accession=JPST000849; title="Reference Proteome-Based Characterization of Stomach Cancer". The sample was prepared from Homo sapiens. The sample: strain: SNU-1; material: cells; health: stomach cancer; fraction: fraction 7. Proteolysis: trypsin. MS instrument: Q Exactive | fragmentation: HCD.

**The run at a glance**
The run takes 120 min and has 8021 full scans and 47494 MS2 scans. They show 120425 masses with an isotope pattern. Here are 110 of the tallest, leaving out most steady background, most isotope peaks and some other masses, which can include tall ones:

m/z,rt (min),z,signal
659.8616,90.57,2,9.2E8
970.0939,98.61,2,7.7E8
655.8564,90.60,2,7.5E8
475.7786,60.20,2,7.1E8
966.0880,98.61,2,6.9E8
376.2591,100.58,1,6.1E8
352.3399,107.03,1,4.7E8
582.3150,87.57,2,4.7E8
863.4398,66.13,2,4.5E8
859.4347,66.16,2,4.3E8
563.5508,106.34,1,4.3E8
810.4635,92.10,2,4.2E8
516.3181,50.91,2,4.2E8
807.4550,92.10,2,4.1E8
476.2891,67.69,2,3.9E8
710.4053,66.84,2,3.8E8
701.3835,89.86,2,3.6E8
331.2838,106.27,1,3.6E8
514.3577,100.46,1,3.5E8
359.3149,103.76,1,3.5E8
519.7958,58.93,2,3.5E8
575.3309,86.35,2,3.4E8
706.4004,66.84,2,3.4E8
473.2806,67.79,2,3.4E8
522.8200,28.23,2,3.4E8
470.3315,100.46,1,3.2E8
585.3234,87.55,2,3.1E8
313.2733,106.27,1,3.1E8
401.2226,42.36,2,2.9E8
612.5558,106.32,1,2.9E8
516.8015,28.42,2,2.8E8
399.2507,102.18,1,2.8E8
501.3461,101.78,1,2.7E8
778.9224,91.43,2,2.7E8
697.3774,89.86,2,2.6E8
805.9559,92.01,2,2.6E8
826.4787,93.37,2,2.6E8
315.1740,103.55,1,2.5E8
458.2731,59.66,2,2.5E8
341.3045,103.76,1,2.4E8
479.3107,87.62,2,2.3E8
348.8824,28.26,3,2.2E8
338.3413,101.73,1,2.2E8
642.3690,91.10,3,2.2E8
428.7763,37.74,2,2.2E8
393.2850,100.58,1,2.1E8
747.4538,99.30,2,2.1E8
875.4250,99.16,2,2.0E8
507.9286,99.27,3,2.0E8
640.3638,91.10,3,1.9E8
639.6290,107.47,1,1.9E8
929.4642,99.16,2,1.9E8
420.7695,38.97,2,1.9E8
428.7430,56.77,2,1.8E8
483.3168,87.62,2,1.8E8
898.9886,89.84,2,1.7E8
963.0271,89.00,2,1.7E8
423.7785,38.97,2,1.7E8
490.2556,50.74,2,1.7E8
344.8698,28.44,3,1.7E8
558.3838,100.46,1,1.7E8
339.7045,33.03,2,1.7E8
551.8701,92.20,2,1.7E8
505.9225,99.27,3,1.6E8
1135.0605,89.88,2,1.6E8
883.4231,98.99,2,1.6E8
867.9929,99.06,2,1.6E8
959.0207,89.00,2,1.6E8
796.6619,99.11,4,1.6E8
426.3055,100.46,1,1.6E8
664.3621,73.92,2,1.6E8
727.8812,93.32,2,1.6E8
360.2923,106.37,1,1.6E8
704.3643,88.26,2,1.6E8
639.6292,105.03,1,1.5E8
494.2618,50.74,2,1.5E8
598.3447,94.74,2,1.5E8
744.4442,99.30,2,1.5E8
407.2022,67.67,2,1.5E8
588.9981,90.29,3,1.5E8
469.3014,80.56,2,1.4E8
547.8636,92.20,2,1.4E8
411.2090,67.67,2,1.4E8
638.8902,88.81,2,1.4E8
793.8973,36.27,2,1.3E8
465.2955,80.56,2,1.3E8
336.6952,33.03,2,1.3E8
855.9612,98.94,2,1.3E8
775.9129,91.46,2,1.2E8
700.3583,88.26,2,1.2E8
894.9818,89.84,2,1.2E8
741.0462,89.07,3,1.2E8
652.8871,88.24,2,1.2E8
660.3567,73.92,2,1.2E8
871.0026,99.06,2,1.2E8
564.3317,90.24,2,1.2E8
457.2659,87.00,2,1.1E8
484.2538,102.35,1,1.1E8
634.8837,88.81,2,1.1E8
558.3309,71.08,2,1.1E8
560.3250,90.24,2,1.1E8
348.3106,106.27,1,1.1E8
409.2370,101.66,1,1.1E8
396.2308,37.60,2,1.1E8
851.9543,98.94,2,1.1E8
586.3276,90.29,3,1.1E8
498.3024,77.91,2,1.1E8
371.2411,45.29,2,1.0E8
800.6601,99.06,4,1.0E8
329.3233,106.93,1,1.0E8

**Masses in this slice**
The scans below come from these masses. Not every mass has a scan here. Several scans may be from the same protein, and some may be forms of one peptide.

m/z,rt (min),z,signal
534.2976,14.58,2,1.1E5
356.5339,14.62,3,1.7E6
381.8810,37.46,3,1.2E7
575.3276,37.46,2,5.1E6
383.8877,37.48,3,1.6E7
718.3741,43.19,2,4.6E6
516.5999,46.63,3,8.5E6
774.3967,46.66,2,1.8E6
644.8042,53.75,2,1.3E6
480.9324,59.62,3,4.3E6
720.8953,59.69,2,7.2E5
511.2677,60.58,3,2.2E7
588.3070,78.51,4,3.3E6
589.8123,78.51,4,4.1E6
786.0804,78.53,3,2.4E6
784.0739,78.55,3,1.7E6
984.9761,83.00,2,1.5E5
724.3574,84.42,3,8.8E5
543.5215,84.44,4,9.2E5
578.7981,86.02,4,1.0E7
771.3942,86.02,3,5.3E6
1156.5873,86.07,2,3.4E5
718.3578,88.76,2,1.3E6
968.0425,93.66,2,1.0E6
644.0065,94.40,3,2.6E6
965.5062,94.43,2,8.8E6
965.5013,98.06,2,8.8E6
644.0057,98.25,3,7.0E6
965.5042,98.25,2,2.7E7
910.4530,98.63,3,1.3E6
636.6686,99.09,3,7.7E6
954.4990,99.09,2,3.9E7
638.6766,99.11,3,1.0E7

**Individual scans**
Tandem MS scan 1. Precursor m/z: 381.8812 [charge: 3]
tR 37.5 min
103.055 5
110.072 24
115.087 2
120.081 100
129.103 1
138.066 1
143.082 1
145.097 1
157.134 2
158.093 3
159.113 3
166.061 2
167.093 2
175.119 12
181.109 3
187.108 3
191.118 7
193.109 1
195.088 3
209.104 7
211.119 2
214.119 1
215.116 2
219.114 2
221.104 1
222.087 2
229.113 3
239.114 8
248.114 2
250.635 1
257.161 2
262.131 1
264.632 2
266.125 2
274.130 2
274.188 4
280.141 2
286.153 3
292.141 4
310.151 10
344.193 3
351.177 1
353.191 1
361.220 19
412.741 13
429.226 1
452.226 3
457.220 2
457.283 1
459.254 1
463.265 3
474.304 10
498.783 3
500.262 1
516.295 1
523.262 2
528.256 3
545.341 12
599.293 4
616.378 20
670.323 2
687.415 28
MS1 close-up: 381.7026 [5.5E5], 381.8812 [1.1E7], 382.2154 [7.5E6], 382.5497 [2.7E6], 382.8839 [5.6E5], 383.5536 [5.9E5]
Shortlist:
- FATHAAALSVR	99%
Source protein: Splicing factor, proline- and glutamine-rich (SFPQ, P23246)
Labelled peaks:
175.12 y1
274.19 y2
361.22 y3
474.30 y4
545.34 y5
616.38 y6
687.42 y7
412.74 y8++
463.27 y9++
498.78 y10++
219.11 b2
457.22 b4
229.11 b4++
528.26 b5
264.63 b5++
599.29 b6
158.09 y1-NH3
257.16 y2-NH3
344.19 y3-NH3
191.12 a2
429.23 a4
500.26 a5
115.09 int AA-CO
143.08 int AA
159.11 int SV-CO
181.11 int HA-CO
187.11 int SV
209.10 int HA
211.12 int TH-CO
214.12 int AAA
221.10 int TH-H2O
239.11 int TH
280.14 int HAA
292.14 int ATH-H2O
310.15 int ATH
351.18 int HAAA
110.07 immonium H
120.08 immonium F

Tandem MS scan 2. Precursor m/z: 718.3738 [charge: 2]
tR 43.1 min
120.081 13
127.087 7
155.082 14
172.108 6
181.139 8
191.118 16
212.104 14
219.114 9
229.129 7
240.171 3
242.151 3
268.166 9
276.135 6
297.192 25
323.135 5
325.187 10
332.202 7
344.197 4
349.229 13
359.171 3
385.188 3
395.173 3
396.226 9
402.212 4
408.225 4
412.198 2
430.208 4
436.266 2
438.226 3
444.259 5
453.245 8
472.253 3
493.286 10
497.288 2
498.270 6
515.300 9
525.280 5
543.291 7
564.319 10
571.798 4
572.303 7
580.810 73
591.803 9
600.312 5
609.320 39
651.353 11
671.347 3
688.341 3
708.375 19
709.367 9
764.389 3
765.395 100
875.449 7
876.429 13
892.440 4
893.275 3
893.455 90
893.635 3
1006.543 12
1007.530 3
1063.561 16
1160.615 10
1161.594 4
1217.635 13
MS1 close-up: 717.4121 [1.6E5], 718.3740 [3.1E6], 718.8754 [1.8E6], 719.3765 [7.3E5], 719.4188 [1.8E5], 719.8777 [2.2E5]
Shortlist:
- AFGPGLQGGSAGSPAR(+6)	99%
Source protein: Filamin-A (FLNA, P21333)
Labelled peaks:
181.14 y1
349.23 y3
436.27 y4
493.29 y5
564.32 y6
651.35 y7
708.38 y8
765.40 y9
893.46 y10
1006.54 y11
1063.56 y12
1160.62 y13
580.81 y13++
1217.64 y14
609.32 y14++
219.11 b2
276.14 b3
430.21 b5
543.29 b6
671.35 b7
332.20 y3-NH3
875.45 y10-H2O
876.43 y10-NH3
438.23 y10-H2O++
572.30 y13-NH3++
600.31 y14-H2O++
412.20 b5-H2O
525.28 b6-H2O
191.12 a2
402.21 a5
515.30 a6
709.37 precursor-H2O++
127.09 int GP-CO
155.08 int GP
212.10 int GPG
242.15 int LQ
268.17 int PGL
325.19 int GPGL
359.17 int FGPG
396.23 int PGLQ
453.25 int PGLQG
120.08 immonium F

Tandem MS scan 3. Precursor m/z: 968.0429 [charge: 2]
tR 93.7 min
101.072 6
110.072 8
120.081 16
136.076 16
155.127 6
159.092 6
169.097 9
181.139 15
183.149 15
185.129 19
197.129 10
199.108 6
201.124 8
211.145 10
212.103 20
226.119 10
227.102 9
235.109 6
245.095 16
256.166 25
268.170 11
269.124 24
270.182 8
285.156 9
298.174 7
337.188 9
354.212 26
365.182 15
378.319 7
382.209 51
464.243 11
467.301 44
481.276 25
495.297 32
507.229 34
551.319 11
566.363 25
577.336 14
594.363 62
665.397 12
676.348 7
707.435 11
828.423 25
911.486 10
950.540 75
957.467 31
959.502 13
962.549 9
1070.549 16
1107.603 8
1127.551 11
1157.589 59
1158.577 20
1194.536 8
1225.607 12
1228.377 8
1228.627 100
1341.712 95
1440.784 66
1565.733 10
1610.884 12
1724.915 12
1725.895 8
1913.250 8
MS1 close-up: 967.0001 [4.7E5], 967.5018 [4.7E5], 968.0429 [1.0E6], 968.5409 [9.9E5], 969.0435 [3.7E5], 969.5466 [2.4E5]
Shortlist:
- LPNGLVIASLENYSPVSR(+6)	90%
Source protein: Cytochrome b-c1 complex subunit 2, mitochondrial (UQCRC2, P22695)
Labelled peaks:
181.14 y1
268.17 y2
551.32 y5
828.42 y7
957.47 y8
1070.55 y9
1157.59 y10
1228.63 y11
1341.71 y12
1440.78 y13
1610.88 y15
1724.92 y16
911.49 y17++
211.15 b2
382.21 b4
495.30 b5
594.36 b6
707.44 b7
365.18 b4-NH3
577.34 b6-NH3
183.15 a2
354.21 a4
467.30 a5
566.36 a6
185.13 int IA
197.13 int PV
201.12 int SL
212.10 int PN
269.12 int PNG
270.18 int GLV
285.16 int NGL
481.28 int PNGLV
136.08 immonium Y

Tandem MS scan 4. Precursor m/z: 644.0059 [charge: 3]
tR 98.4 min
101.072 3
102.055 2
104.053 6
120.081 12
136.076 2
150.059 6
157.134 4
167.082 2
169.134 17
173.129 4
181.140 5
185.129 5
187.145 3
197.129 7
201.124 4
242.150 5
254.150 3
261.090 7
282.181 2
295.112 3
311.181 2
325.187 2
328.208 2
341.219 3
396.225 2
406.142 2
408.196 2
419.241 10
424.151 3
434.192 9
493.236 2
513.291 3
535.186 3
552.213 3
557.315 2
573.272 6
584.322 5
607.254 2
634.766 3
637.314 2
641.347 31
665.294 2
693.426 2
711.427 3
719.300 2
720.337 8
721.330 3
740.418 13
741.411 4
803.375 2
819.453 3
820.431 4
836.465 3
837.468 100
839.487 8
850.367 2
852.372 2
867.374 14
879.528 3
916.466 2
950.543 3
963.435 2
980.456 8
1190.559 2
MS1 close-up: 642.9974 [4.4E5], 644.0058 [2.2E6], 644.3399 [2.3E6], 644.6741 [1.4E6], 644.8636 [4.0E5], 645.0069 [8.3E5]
Shortlist:
- LAMQEFM(ox)ILPVGAANFR(+6)	99%
Source protein: Alpha-enolase (ENO1, P06733)
Labelled peaks:
181.14 y1
328.21 y2
513.29 y4
584.32 y5
641.35 y6
740.42 y7
837.47 y8
419.24 y8++
950.54 y9
185.13 b2
573.27 b5
720.34 b6
867.37 b7
980.46 b8
311.18 y2-NH3
820.43 y8-NH3
803.38 b7-CH4SO
916.47 b8-CH4SO
963.44 b8-NH3
157.13 a2
169.13 int PV-CO
197.13 int PV
254.15 int PVG
295.11 int FM(ox)
325.19 int PVGA
396.23 int PVGAA
408.20 int FM(ox)I
552.21 int QEFM(ox)
101.07 immonium Q
102.06 immonium E
104.05 immonium M
120.08 immonium F

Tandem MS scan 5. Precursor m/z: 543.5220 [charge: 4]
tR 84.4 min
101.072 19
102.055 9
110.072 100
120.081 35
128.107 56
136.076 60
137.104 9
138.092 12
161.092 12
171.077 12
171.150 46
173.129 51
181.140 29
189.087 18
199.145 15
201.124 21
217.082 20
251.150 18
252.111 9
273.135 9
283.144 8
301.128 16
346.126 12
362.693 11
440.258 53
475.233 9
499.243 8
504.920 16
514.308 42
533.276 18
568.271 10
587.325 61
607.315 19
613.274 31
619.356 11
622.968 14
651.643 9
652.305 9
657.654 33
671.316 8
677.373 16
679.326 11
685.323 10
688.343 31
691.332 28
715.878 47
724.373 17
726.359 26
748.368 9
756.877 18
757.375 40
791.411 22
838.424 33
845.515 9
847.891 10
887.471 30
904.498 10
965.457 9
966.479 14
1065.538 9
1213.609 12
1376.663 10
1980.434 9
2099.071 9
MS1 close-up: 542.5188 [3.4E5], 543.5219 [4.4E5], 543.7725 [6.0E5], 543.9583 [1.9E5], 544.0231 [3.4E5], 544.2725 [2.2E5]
Shortlist:
- VTSEELHYFVQNHFTSAR(+6)	99%
Source protein: Cytochrome b-c1 complex subunit 2, mitochondrial (UQCRC2, P22695)
Labelled peaks:
181.14 y1
440.26 y4
587.33 y5
724.37 y6
362.69 y6++
838.42 y7
966.48 y8
1065.54 y9
533.28 y9++
688.34 y11++
756.88 y12++
504.92 y12+++
657.65 y16+++
691.33 y17+++
201.12 b2
475.23 y8-NH3++
748.37 y12-NH3++
173.13 a2
161.09 int TS-CO
171.08 int TS-H2O
189.09 int TS
217.08 int SE
251.15 int LH
252.11 int NH
273.14 int HY-CO
301.13 int HY
346.13 int SEE
101.07 immonium Q
102.06 immonium E
110.07 immonium H
120.08 immonium F
136.08 immonium Y

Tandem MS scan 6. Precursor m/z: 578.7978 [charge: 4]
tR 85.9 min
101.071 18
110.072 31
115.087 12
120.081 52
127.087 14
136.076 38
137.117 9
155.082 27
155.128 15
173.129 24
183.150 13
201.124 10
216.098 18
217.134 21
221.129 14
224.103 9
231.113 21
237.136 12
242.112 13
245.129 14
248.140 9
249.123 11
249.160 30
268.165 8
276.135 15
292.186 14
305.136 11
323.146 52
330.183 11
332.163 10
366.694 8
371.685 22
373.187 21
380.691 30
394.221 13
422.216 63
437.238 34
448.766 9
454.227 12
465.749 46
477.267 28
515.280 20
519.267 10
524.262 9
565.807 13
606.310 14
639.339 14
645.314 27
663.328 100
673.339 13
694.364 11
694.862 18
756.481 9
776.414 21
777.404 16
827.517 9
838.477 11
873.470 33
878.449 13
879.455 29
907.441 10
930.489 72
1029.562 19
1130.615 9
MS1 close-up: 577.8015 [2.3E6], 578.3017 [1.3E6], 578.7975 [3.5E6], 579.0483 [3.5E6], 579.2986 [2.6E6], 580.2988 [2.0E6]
Shortlist:
- GQHVPGSPFQFTVGPLGEGGAHK(+8)	99%
Source protein: Filamin-A (FLNA, P21333) (or a close relative)
Labelled peaks:
155.13 y1
292.19 y2
477.27 y5
606.31 y6
776.41 y8
873.47 y9
437.24 y9++
930.49 y10
465.75 y10++
1029.56 y11
515.28 y11++
1130.62 y12
565.81 y12++
639.34 y13++
323.15 b3
422.22 b4
519.27 b5
663.33 b7
332.16 b7++
380.69 b8++
907.44 b9
454.23 b9++
137.12 y1-H2O
694.36 y14-H2O++
694.86 y14-NH3++
305.14 b3-H2O
645.31 b7-H2O
371.69 b8-H2O++
394.22 a4
879.46 a9
127.09 int PG-CO
155.08 int PG
173.13 int TV-CO
201.12 int TV
217.13 int PF-CO
221.13 int FT-CO
224.10 int PGS-H2O
231.11 int FT-H2O
237.14 int HV
242.11 int PGS
245.13 int PF
248.14 int FQ-CO
249.12 int FT
268.17 int GPL
276.14 int FQ
373.19 int PFQ
101.07 immonium Q
110.07 immonium H
120.08 immonium F

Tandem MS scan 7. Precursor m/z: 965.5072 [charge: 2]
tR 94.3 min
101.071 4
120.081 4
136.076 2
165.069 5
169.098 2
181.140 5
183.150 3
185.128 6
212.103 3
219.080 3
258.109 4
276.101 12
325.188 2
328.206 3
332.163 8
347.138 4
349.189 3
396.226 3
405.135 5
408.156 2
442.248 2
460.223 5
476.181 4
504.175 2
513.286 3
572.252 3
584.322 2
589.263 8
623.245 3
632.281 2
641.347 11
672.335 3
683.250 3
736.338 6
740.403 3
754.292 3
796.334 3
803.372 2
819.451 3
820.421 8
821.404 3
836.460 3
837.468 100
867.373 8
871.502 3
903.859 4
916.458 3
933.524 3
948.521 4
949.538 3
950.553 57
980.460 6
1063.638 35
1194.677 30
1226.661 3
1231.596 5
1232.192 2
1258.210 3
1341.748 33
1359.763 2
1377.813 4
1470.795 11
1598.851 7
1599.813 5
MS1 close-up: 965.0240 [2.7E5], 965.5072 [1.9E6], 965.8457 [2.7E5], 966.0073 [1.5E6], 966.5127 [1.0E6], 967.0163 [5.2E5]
The same neutral mass as scan 4, at another charge, but 4 min earlier. A modification may sit on another residue here, which would move the fragments between the two sites. Shared peaks include scan 4's y1, y2, y4, y5, y6, y7, y8 and y9.
Shortlist:
- LAM(ox)QEFMILPVGAANFR(+6)	99%
Source protein: Alpha-enolase (ENO1, P06733)
Labelled peaks:
181.14 y1
328.21 y2
442.25 y3
513.29 y4
584.32 y5
641.35 y6
740.40 y7
837.47 y8
950.55 y9
1063.64 y10
1194.68 y11
1341.75 y12
1470.80 y13
1598.85 y14
185.13 b2
332.16 b3
460.22 b4
589.26 b5
736.34 b6
867.37 b7
980.46 b8
933.52 y9-NH3
396.23 b4-CH4SO
672.34 b6-CH4SO
803.37 b7-CH4SO
916.46 b8-CH4SO
219.08 int AM(ox)
258.11 int QE
276.10 int M(ox)Q
325.19 int PVGA
347.14 int AM(ox)Q
408.16 int EFM
476.18 int AM(ox)QE
101.07 immonium Q
120.08 immonium F

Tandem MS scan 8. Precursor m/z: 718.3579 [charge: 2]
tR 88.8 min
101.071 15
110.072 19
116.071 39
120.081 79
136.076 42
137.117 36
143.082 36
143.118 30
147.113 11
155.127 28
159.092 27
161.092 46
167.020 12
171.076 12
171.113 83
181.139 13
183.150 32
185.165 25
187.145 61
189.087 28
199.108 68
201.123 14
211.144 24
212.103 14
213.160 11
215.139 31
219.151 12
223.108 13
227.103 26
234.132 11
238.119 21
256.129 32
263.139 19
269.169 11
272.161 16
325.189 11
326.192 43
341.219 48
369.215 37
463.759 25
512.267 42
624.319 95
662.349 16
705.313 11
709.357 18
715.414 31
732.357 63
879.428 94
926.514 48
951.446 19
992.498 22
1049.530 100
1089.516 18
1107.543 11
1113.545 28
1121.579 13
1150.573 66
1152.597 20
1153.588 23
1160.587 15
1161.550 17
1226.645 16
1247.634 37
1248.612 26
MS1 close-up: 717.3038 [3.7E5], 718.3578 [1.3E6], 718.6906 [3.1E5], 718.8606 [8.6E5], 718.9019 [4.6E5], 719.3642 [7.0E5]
Shortlist:
- STPTGLFGYWGNK(+8)	99%
Source protein: Inositol polyphosphate 5-phosphatase K (INPP5K, Q9BT40)
Labelled peaks:
155.13 y1
269.17 y2
326.19 y3
512.27 y4
732.36 y6
879.43 y7
992.50 y8
1049.53 y9
1150.57 y10
1247.63 y11
624.32 y11++
189.09 b2
137.12 y1-H2O
171.08 b2-H2O
161.09 a2
709.36 precursor-H2O++
143.12 int GL-CO
171.11 int GL
199.11 int TP
238.12 int PTG-H2O
256.13 int PTG
272.16 int TGL
369.22 int PTGL
120.08 immonium F
136.08 immonium Y
159.09 immonium W

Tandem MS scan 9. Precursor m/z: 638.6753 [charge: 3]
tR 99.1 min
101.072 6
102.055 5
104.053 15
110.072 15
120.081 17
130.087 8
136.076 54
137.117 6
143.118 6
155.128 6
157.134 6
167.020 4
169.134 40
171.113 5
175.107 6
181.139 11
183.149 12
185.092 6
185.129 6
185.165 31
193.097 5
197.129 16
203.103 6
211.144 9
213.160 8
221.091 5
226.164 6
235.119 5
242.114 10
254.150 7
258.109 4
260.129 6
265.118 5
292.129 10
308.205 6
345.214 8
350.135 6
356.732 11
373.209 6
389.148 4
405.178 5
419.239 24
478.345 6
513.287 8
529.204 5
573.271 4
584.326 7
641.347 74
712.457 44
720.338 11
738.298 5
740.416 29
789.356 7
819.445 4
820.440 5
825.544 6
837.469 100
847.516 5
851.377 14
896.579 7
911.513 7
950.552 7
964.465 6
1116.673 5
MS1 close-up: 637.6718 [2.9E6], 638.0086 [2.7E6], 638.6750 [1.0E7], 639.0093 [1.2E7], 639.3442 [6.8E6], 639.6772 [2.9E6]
Compared with scan 4, the neutral mass is about 15.99 Da lighter. Recurring here: scan 4's y1, y4, y5, y6, y7, y8, y8++ and y9. Moved by the same mass: scan 4's b7 to 851.38, b8 to 964.47.
Shortlist:
- LAMQEFMILPVGAANFR(+6)	99%
Source protein: Alpha-enolase (ENO1, P06733)
Labelled peaks:
181.14 y1
513.29 y4
584.33 y5
641.35 y6
740.42 y7
837.47 y8
419.24 y8++
950.55 y9
185.13 b2
573.27 b5
720.34 b6
851.38 b7
964.47 b8
820.44 y8-NH3
157.13 a2
169.13 int PV-CO
183.15 int LP-CO
197.13 int PV
211.14 int LP
254.15 int PVG
258.11 int QE
389.15 int MQE
405.18 int QEF
101.07 immonium Q
102.06 immonium E
104.05 immonium M
120.08 immonium F

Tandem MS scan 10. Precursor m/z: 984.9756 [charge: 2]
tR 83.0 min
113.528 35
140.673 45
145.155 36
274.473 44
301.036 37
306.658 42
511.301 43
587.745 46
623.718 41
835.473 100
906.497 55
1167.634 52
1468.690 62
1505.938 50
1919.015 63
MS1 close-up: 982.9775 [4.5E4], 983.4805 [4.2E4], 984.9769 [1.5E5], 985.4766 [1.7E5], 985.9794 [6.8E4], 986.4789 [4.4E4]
Shortlist:
- DATNVGDEGGFAPNILENK(+8)	90%
Source protein: Alpha-enolase (ENO1, P06733)
Labelled peaks:
511.30 y4
835.47 y7
906.50 y8
1167.63 y11
1468.69 y14

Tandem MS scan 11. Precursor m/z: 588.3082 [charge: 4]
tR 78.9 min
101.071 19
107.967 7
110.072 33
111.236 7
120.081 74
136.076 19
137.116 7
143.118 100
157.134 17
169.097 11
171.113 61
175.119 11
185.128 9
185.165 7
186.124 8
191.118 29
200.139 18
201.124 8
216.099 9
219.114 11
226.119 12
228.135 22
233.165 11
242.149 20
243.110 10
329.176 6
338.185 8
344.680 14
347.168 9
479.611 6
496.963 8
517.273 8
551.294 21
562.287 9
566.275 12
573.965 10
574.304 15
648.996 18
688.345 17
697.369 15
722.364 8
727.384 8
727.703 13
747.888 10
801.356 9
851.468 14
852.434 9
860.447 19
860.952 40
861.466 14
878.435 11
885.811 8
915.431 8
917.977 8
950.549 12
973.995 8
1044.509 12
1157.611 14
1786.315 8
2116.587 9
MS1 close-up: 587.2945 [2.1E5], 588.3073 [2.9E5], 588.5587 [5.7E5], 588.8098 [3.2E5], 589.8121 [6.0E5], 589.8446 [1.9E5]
Shortlist:
- AVAFQNPQTHVIENLHAAAYR	99%
Source protein: Cytochrome b-c1 complex subunit 2, mitochondrial (UQCRC2, P22695)
Labelled peaks:
175.12 y1
338.19 y2
551.29 y5
688.35 y6
344.68 y6++
1044.51 y9
1157.61 y10
697.37 y12++
747.89 y13++
860.45 y15++
573.97 y15+++
727.38 y19+++
171.11 b2
242.15 b3
517.27 b5
143.12 a2
191.12 int AF-CO
200.14 int NL-CO
219.11 int AF
226.12 int PQ
228.14 int NL
243.11 int QN
347.17 int AFQ
101.07 immonium Q
110.07 immonium H
120.08 immonium F
136.08 immonium Y
574.30 y15+++ iso1
860.95 y15++ iso1

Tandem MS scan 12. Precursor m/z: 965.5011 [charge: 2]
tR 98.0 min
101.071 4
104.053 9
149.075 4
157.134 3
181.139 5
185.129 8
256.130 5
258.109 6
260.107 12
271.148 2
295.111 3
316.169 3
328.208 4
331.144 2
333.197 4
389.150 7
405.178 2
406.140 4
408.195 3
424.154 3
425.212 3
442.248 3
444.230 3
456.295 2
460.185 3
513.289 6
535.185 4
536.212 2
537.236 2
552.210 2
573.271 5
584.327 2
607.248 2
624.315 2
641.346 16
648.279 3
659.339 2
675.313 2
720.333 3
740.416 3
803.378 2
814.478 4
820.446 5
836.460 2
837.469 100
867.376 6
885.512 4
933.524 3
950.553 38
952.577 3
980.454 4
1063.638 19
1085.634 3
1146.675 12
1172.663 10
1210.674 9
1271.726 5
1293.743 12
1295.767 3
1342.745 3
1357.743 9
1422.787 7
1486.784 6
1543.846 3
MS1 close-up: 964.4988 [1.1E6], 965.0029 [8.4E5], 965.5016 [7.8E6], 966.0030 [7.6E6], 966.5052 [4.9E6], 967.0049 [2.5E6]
Same neutral mass as scan 4, in a different charge state and at about the same time. Shared peaks include that scan's y1, y2, y4, y5, y6, y7, y8 and y9.
Shortlist:
- LAMQEFM(ox)ILPVGAANFR(+6)	99%
Source protein: Alpha-enolase (ENO1, P06733)
Labelled peaks:
181.14 y1
328.21 y2
442.25 y3
513.29 y4
584.33 y5
641.35 y6
740.42 y7
837.47 y8
950.55 y9
1063.64 y10
1210.67 y11
1357.74 y12
1486.78 y13
185.13 b2
316.17 b3
444.23 b4
573.27 b5
720.33 b6
867.38 b7
980.45 b8
624.32 y6-NH3
820.45 y8-NH3
933.52 y9-NH3
1146.68 y11-CH4SO
1293.74 y12-CH4SO
1422.79 y13-CH4SO
803.38 b7-CH4SO
157.13 a2
258.11 int QE
260.11 int MQ
295.11 int FM(ox)
331.14 int AMQ
389.15 int MQE
405.18 int QEF
408.20 int FM(ox)I
424.15 int EFM(ox)
460.19 int AMQE
537.24 int EFM(ox)I
552.21 int QEFM(ox)
101.07 immonium Q
104.05 immonium M

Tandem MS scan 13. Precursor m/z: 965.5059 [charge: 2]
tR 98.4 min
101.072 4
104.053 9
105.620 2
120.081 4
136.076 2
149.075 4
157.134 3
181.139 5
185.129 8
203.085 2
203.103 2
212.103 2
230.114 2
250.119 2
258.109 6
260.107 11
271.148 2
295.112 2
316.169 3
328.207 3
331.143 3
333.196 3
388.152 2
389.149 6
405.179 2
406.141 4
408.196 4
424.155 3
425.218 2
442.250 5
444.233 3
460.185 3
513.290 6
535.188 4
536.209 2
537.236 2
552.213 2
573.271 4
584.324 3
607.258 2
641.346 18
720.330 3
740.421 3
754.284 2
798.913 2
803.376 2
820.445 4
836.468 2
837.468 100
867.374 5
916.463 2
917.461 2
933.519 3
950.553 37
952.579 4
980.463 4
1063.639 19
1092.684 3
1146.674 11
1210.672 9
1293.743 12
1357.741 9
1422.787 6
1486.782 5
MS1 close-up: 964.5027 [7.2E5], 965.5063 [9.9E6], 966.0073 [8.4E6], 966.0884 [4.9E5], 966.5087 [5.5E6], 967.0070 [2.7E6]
The same neutral mass as scan 4, at another charge and at about the same time. Shared peaks include that scan's y1, y2, y4, y5, y6, y7, y8 and y9.
Shortlist:
- LAMQEFM(ox)ILPVGAANFR(+6)	99%
Source protein: Alpha-enolase (ENO1, P06733)
Labelled peaks:
181.14 y1
328.21 y2
442.25 y3
513.29 y4
584.32 y5
641.35 y6
740.42 y7
837.47 y8
950.55 y9
1063.64 y10
1210.67 y11
1357.74 y12
1486.78 y13
185.13 b2
316.17 b3
444.23 b4
573.27 b5
867.37 b7
980.46 b8
820.45 y8-NH3
933.52 y9-NH3
1146.67 y11-CH4SO
1293.74 y12-CH4SO
1422.79 y13-CH4SO
798.91 y14-H2O++
803.38 b7-CH4SO
916.46 b8-CH4SO
157.13 a2
203.09 int AM
230.11 int QE-CO
258.11 int QE
260.11 int MQ
295.11 int FM(ox)
331.14 int AMQ
389.15 int MQE
405.18 int QEF
406.14 int EFM(ox)-H2O
408.20 int FM(ox)I
424.16 int EFM(ox)
460.19 int AMQE
537.24 int EFM(ox)I
552.21 int QEFM(ox)
101.07 immonium Q
104.05 immonium M
120.08 immonium F
917.46 b8-CH4SO iso1

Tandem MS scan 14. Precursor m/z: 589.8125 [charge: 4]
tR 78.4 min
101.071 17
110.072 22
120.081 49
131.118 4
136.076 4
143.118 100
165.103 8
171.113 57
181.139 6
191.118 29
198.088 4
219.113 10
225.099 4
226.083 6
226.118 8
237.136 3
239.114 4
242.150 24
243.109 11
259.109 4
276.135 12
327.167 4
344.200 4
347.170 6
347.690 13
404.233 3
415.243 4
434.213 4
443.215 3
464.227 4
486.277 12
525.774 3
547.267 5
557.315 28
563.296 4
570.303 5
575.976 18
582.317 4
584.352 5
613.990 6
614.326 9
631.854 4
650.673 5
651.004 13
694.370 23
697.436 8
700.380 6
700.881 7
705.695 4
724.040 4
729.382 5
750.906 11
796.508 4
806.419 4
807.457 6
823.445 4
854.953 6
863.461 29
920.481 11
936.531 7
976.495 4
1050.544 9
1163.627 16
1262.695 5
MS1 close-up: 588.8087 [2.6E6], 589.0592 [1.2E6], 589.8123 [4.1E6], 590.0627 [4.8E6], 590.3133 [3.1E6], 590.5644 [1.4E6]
Relative to scan 11, this peptide measures about 6.02 Da heavier. The peaks in common include that scan's b2 and b3. Moved by the same mass, divided by the ion's charge: scan 11's y1 to 181.14, y2 to 344.20, y5 to 557.32, y6 to 694.37, y6++ to 347.69.
Shortlist:
- AVAFQNPQTHVIENLHAAAYR(+6)	99%
Source protein: Cytochrome b-c1 complex subunit 2, mitochondrial (UQCRC2, P22695)
Labelled peaks:
181.14 y1
344.20 y2
415.24 y3
486.28 y4
557.32 y5
694.37 y6
347.69 y6++
807.46 y7
404.23 y7++
1050.54 y9
525.77 y9++
1163.63 y10
582.32 y10++
1262.70 y11
631.85 y11++
700.38 y12++
750.91 y13++
863.46 y15++
575.98 y15+++
920.48 y16++
613.99 y16+++
705.70 y18+++
729.38 y19+++
171.11 b2
242.15 b3
806.42 y14-NH3++
854.95 y15-NH3++
143.12 a2
191.12 int AF-CO
219.11 int AF
226.12 int PQ
237.14 int HV
239.11 int TH
243.11 int QN
276.14 int FQ
327.17 int PQT
347.17 int AFQ
464.23 int PQTH
563.30 int PQTHV
101.07 immonium Q
110.07 immonium H
120.08 immonium F
136.08 immonium Y
614.33 y16+++ iso1
700.88 y12++ iso1

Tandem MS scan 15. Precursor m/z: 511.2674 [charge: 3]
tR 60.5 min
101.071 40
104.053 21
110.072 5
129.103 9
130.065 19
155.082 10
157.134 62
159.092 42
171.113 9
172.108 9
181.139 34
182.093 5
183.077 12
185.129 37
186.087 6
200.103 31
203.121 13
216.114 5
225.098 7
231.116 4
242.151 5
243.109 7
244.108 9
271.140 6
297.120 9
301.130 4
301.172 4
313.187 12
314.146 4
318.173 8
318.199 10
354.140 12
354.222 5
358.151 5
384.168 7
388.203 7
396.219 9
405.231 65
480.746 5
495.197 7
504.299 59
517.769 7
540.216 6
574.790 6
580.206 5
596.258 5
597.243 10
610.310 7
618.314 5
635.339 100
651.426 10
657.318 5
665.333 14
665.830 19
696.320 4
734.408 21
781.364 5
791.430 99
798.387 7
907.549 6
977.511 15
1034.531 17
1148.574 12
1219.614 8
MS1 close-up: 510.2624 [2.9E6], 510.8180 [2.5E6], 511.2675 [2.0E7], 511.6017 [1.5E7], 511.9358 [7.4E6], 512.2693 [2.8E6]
Shortlist:
- LAQANGWGVMVSHR(+6)	99%
Source protein: Alpha-enolase (ENO1, P06733)
Labelled peaks:
181.14 y1
318.20 y2
405.23 y3
203.12 y3++
504.30 y4
635.34 y5
318.17 y5++
734.41 y6
791.43 y7
396.22 y7++
977.51 y8
1034.53 y9
517.77 y9++
1148.57 y10
574.79 y10++
1219.61 y11
610.31 y11++
185.13 b2
313.19 b3
798.39 b8
301.17 y2-NH3
388.20 y3-NH3
618.31 y5-NH3
480.75 y8-NH3++
665.33 y12-H2O++
665.83 y12-NH3++
781.36 b8-NH3
157.13 a2
172.11 int AQ-CO
186.09 int AN
200.10 int AQ
216.11 int GW-CO
225.10 int SH
231.12 int VM
243.11 int ANG
244.11 int GW
271.14 int AQA
301.13 int GWG
314.15 int QAN
358.15 int NGW
101.07 immonium Q
104.05 immonium M
110.07 immonium H
159.09 immonium W

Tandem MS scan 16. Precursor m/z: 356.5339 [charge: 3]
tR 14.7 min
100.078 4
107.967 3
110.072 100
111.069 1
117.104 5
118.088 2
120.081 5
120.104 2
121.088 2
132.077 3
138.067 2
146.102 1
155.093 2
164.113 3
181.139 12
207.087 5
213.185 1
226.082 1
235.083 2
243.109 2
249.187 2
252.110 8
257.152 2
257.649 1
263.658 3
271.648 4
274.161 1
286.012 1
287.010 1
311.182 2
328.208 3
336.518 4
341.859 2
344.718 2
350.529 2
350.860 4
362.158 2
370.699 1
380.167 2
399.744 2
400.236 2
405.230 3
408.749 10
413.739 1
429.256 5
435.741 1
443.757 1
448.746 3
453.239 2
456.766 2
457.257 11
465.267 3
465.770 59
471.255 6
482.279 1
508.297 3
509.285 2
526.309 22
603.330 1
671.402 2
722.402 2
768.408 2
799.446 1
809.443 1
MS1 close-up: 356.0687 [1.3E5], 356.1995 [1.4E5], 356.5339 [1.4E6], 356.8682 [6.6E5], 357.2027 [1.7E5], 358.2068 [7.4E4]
Shortlist:
- HNQR(+6)PTFR(+6)	99%
Source protein: Filamin-A (FLNA, P21333)
Labelled peaks:
181.14 y1
328.21 y2
429.26 y3
526.31 y4
263.66 y4++
344.72 y5++
408.75 y6++
465.77 y7++
252.11 b2
380.17 b3
271.65 b4++
370.70 b6++
164.11 y1-NH3
311.18 y2-NH3
508.30 y4-H2O
509.29 y4-NH3
671.40 y5-NH3
399.74 y6-H2O++
400.24 y6-NH3++
456.77 y7-H2O++
457.26 y7-NH3++
235.08 b2-NH3
362.16 b3-H2O
350.53 precursor-H2O+++
350.86 precursor-NH3+++
243.11 int NQ
405.23 int NQR(+6)
110.07 immonium H
120.08 immonium F

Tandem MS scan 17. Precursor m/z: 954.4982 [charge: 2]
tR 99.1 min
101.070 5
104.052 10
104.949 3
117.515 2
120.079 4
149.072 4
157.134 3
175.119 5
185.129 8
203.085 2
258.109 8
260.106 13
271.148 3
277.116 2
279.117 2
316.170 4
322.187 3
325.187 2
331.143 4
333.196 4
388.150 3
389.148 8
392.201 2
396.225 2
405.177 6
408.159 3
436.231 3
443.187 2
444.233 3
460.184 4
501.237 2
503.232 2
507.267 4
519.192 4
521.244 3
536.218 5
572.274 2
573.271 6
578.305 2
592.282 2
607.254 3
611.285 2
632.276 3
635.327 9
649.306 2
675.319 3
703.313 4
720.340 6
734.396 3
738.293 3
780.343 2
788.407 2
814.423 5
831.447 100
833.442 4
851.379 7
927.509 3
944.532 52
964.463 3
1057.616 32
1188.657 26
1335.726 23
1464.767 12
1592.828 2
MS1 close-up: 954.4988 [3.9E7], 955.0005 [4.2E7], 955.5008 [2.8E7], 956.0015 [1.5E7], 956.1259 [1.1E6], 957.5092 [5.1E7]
Relative to scan 9, the neutral mass is about 6.02 Da lighter. The peaks in common include scan 9's b2, b5, b6, b7 and b8. Moved by the same mass: that scan's y1 to 175.12, y4 to 507.27, y5 to 578.31, y6 to 635.33, y7 to 734.40.
Shortlist:
- LAMQEFMILPVGAANFR	99%
Source protein: Alpha-enolase (ENO1, P06733)
Labelled peaks:
175.12 y1
322.19 y2
436.23 y3
507.27 y4
578.31 y5
635.33 y6
734.40 y7
831.45 y8
944.53 y9
1057.62 y10
1188.66 y11
1335.73 y12
1464.77 y13
1592.83 y14
185.13 b2
316.17 b3
573.27 b5
720.34 b6
851.38 b7
964.46 b8
814.42 y8-NH3
927.51 y9-NH3
788.41 y14-NH3++
703.31 b6-NH3
157.13 a2
203.09 int AM
258.11 int QE
260.11 int MQ
279.12 int FM
325.19 int PVGA
331.14 int AMQ
389.15 int MQE
392.20 int FMI
396.23 int PVGAA
405.18 int QEF
408.16 int EFM
460.18 int AMQE
521.24 int EFMI
536.22 int MQEF
101.07 immonium Q
104.05 immonium M
120.08 immonium F

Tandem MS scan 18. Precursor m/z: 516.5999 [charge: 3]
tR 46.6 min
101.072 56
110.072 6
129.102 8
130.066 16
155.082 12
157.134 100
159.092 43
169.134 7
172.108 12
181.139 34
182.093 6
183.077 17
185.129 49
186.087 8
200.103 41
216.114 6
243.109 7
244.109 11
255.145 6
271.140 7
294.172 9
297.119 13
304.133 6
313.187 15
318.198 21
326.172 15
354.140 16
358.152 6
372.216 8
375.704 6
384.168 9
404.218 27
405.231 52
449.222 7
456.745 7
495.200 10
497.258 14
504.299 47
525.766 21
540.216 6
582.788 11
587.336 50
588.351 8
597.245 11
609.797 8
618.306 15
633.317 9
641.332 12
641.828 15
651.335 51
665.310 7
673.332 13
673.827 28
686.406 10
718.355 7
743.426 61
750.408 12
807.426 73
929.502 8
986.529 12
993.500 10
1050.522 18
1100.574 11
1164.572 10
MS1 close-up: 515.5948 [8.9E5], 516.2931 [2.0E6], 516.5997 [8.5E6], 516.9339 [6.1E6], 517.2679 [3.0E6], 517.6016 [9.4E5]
Relative to scan 15, the neutral mass is about 16.00 Da heavier. Recurring here: that scan's b2, b3, y1, y2, y3 and y4. Shifted by that mass, divided by the ion's charge: that scan's y5 to 651.34, y5++ to 326.17, y6 to 750.41, y7 to 807.43, y7++ to 404.22.
Shortlist:
- LAQANGWGVM(ox)VSHR(+6)	99%
Source protein: Alpha-enolase (ENO1, P06733)
Labelled peaks:
181.14 y1
318.20 y2
405.23 y3
504.30 y4
651.34 y5
326.17 y5++
750.41 y6
375.70 y6++
807.43 y7
404.22 y7++
993.50 y8
497.26 y8++
1050.52 y9
525.77 y9++
1164.57 y10
582.79 y10++
618.31 y11++
185.13 b2
313.19 b3
587.34 y5-CH4SO
633.32 y5-H2O
294.17 y5-CH4SO++
686.41 y6-CH4SO
743.43 y7-CH4SO
372.22 y7-CH4SO++
929.50 y8-CH4SO
986.53 y9-CH4SO
1100.57 y10-CH4SO
609.80 y11-NH3++
673.33 y12-H2O++
673.83 y12-NH3++
157.13 a2
172.11 int AQ-CO
186.09 int AN
200.10 int AQ
216.11 int GW-CO
243.11 int ANG
244.11 int GW
271.14 int AQA
304.13 int GVM(ox)
358.15 int NGW
101.07 immonium Q
110.07 immonium H
159.09 immonium W

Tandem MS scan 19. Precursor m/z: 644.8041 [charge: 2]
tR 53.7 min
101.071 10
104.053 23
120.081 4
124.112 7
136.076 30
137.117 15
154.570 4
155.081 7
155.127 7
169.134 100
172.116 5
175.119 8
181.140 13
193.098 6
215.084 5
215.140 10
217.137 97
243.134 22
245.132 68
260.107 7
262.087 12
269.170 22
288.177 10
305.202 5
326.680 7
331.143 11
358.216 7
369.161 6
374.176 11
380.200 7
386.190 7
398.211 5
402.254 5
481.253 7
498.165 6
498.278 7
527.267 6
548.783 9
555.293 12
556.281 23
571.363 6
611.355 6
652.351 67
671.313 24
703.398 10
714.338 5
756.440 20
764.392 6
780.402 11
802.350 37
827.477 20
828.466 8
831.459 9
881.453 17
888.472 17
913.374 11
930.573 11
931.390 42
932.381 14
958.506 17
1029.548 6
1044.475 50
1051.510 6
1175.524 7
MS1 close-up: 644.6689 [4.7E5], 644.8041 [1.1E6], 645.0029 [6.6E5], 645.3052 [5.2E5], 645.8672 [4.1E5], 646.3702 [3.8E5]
Shortlist:
- LMIEMDGTENK(+8)	99%
Source protein: Alpha-enolase (ENO1, P06733)
Labelled peaks:
155.13 y1
269.17 y2
398.21 y3
556.28 y5
671.31 y6
802.35 y7
931.39 y8
1044.48 y9
1175.52 y10
245.13 b2
358.22 b3
137.12 y1-H2O
380.20 y3-H2O
481.25 y4-H2O
913.37 y8-H2O
217.14 a2
215.14 int IE-CO
243.13 int IE
374.18 int MIE
104.05 immonium M

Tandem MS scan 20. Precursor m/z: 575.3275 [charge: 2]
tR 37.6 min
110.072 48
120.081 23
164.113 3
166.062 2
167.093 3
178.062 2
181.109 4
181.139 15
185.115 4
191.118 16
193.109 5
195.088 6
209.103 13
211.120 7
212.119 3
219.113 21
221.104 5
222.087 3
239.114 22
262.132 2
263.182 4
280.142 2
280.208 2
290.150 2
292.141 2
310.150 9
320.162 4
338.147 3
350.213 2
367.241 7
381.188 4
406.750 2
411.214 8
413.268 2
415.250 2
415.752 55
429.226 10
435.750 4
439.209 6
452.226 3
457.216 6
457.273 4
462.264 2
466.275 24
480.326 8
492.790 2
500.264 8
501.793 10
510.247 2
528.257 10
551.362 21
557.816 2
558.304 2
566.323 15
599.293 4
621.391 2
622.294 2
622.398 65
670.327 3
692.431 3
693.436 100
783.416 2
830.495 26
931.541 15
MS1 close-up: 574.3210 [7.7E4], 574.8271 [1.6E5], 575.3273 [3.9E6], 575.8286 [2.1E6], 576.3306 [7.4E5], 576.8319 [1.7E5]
Against scan 1, this peptide measures about 6.02 Da heavier. The peaks in common include scan 1's b2, b4, b5 and b6. Shifted by that mass: scan 1's y1 to 181.14, y2 to 280.21, y3 to 367.24, y4 to 480.33, y5 to 551.36.
Shortlist:
- FATHAAALSVR(+6)	99%
Source protein: Splicing factor, proline- and glutamine-rich (SFPQ, P23246)
Labelled peaks:
181.14 y1
280.21 y2
367.24 y3
480.33 y4
551.36 y5
622.40 y6
693.44 y7
830.50 y8
415.75 y8++
931.54 y9
466.28 y9++
501.79 y10++
219.11 b2
320.16 b3
457.22 b4
528.26 b5
599.29 b6
670.33 b7
783.42 b8
164.11 y1-NH3
263.18 y2-NH3
350.21 y3-NH3
406.75 y8-H2O++
457.27 y9-H2O++
492.79 y10-H2O++
439.21 b4-H2O
510.25 b5-H2O
191.12 a2
429.23 a4
500.26 a5
566.32 precursor-H2O++
181.11 int HA-CO
209.10 int HA
211.12 int TH-CO
221.10 int TH-H2O
239.11 int TH
280.14 int HAA
292.14 int ATH-H2O
310.15 int ATH
381.19 int ATHA
110.07 immonium H
120.08 immonium F

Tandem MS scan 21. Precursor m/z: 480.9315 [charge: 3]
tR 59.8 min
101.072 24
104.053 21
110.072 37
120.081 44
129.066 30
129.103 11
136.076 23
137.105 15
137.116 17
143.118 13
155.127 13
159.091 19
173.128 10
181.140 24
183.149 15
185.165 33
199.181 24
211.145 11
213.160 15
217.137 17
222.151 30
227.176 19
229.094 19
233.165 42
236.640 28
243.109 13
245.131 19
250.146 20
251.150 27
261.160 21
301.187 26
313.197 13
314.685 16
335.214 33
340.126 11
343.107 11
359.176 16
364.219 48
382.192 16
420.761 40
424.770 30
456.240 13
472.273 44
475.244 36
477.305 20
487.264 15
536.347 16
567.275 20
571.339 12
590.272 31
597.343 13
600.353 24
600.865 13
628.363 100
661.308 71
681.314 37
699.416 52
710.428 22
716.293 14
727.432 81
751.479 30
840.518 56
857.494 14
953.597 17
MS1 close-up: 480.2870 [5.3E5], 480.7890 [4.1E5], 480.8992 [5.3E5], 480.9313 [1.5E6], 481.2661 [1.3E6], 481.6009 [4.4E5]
Shortlist:
- AGNNMLLVGVHGPR(+6)	99%
Source protein: Filamin-A (FLNA, P21333)
Labelled peaks:
181.14 y1
335.21 y3
472.27 y4
236.64 y4++
571.34 y5
628.36 y6
314.69 y6++
727.43 y7
364.22 y7++
840.52 y8
420.76 y8++
953.60 y9
477.31 y9++
129.07 b2
243.11 b3
340.13 b4-NH3
101.07 a2
359.18 int NML
104.05 immonium M
110.07 immonium H

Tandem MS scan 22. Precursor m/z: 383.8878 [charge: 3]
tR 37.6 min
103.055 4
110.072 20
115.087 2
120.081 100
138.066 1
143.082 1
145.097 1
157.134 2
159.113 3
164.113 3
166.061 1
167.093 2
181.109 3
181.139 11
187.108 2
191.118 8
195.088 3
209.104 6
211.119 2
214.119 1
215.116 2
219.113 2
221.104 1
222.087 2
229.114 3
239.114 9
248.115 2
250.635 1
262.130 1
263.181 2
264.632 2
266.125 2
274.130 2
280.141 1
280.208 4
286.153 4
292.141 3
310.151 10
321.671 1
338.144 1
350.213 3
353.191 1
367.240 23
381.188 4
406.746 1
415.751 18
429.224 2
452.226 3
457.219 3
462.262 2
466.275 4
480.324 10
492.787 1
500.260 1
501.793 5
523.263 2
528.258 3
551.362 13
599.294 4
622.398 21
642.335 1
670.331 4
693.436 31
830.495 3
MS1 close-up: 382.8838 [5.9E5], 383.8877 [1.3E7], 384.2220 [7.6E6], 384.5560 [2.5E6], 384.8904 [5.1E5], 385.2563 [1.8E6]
Same neutral mass as scan 20, in a different charge state and at about the same time. The peaks in common include that scan's y4, y5, y6, y7, y8, y8++, y9++ and y10++.
Shortlist:
- FATHAAALSVR(+6)	99%
Source protein: Splicing factor, proline- and glutamine-rich (SFPQ, P23246)
Labelled peaks:
181.14 y1
280.21 y2
367.24 y3
480.32 y4
551.36 y5
622.40 y6
693.44 y7
830.50 y8
415.75 y8++
466.28 y9++
501.79 y10++
219.11 b2
457.22 b4
229.11 b4++
528.26 b5
264.63 b5++
599.29 b6
670.33 b7
164.11 y1-NH3
263.18 y2-NH3
350.21 y3-NH3
406.75 y8-H2O++
492.79 y10-H2O++
191.12 a2
429.22 a4
500.26 a5
642.34 a7
115.09 int AA-CO
143.08 int AA
159.11 int SV-CO
181.11 int HA-CO
187.11 int SV
209.10 int HA
211.12 int TH-CO
214.12 int AAA
221.10 int TH-H2O
239.11 int TH
280.14 int HAA
292.14 int ATH-H2O
310.15 int ATH
381.19 int ATHA
110.07 immonium H
120.08 immonium F

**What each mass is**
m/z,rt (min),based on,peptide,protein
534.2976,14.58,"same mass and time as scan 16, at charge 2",HNQR(+6)PTFR(+6),FLNA
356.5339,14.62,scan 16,HNQR(+6)PTFR(+6),FLNA
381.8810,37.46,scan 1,FATHAAALSVR,SFPQ
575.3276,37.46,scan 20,FATHAAALSVR(+6),SFPQ
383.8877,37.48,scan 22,FATHAAALSVR(+6),SFPQ
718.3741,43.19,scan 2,AFGPGLQGGSAGSPAR(+6),FLNA
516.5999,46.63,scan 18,LAQANGWGVM(ox)VSHR(+6),ENO1
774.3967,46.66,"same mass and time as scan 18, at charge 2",LAQANGWGVM(ox)VSHR(+6),ENO1
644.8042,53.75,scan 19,LMIEMDGTENK(+8),ENO1
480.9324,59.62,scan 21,AGNNMLLVGVHGPR(+6),FLNA
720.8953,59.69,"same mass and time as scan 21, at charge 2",AGNNMLLVGVHGPR(+6),FLNA
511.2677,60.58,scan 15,LAQANGWGVMVSHR(+6),ENO1
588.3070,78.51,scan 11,AVAFQNPQTHVIENLHAAAYR,UQCRC2
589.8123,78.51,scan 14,AVAFQNPQTHVIENLHAAAYR(+6),UQCRC2
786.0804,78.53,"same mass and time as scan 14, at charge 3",AVAFQNPQTHVIENLHAAAYR(+6),UQCRC2
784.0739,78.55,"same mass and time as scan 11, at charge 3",AVAFQNPQTHVIENLHAAAYR,UQCRC2
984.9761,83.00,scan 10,DATNVGDEGGFAPNILENK(+8),ENO1
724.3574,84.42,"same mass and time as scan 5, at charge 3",VTSEELHYFVQNHFTSAR(+6),UQCRC2
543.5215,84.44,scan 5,VTSEELHYFVQNHFTSAR(+6),UQCRC2
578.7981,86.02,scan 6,GQHVPGSPFQFTVGPLGEGGAHK(+8),FLNA (or a close relative)
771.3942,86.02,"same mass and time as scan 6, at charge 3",GQHVPGSPFQFTVGPLGEGGAHK(+8),FLNA (or a close relative)
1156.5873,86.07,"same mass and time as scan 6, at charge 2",GQHVPGSPFQFTVGPLGEGGAHK(+8),FLNA (or a close relative)
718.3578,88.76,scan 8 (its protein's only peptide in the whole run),STPTGLFGYWGNK(+8),INPP5K (rests on one peptide)
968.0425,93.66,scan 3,LPNGLVIASLENYSPVSR(+6),UQCRC2
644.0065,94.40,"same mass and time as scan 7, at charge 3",LAM(ox)QEFMILPVGAANFR(+6),ENO1
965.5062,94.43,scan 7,LAM(ox)QEFMILPVGAANFR(+6),ENO1
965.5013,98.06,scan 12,LAMQEFM(ox)ILPVGAANFR(+6),ENO1
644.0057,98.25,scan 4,LAMQEFM(ox)ILPVGAANFR(+6),ENO1
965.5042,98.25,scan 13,LAMQEFM(ox)ILPVGAANFR(+6),ENO1
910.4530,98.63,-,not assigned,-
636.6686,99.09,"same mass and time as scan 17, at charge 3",LAMQEFMILPVGAANFR,ENO1
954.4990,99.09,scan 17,LAMQEFMILPVGAANFR,ENO1
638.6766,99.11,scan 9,LAMQEFMILPVGAANFR(+6),ENO1

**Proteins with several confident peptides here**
- Scans 2, 6, 16 and 21: 4 peptides of Filamin-A (FLNA, P21333). These scans cover residues 93-100, 1072-1087, 2218-2240 and 2585-2598 of its 2647 residues. 1 of the peptides could also come from a close relative.
- Scans 3, 5, 11 and 14: 3 peptides of Cytochrome b-c1 complex subunit 2, mitochondrial (UQCRC2, P22695). These scans cover residues 43-60, 163-183 and 200-217 of its 453 residues.
- Scans 4, 7, 9, 10, 12, 13, 15, 17, 18 and 19: 4 peptides of Alpha-enolase (ENO1, P06733). These scans cover residues 93-103, 163-179, 203-221 and 359-372 of its 434 residues.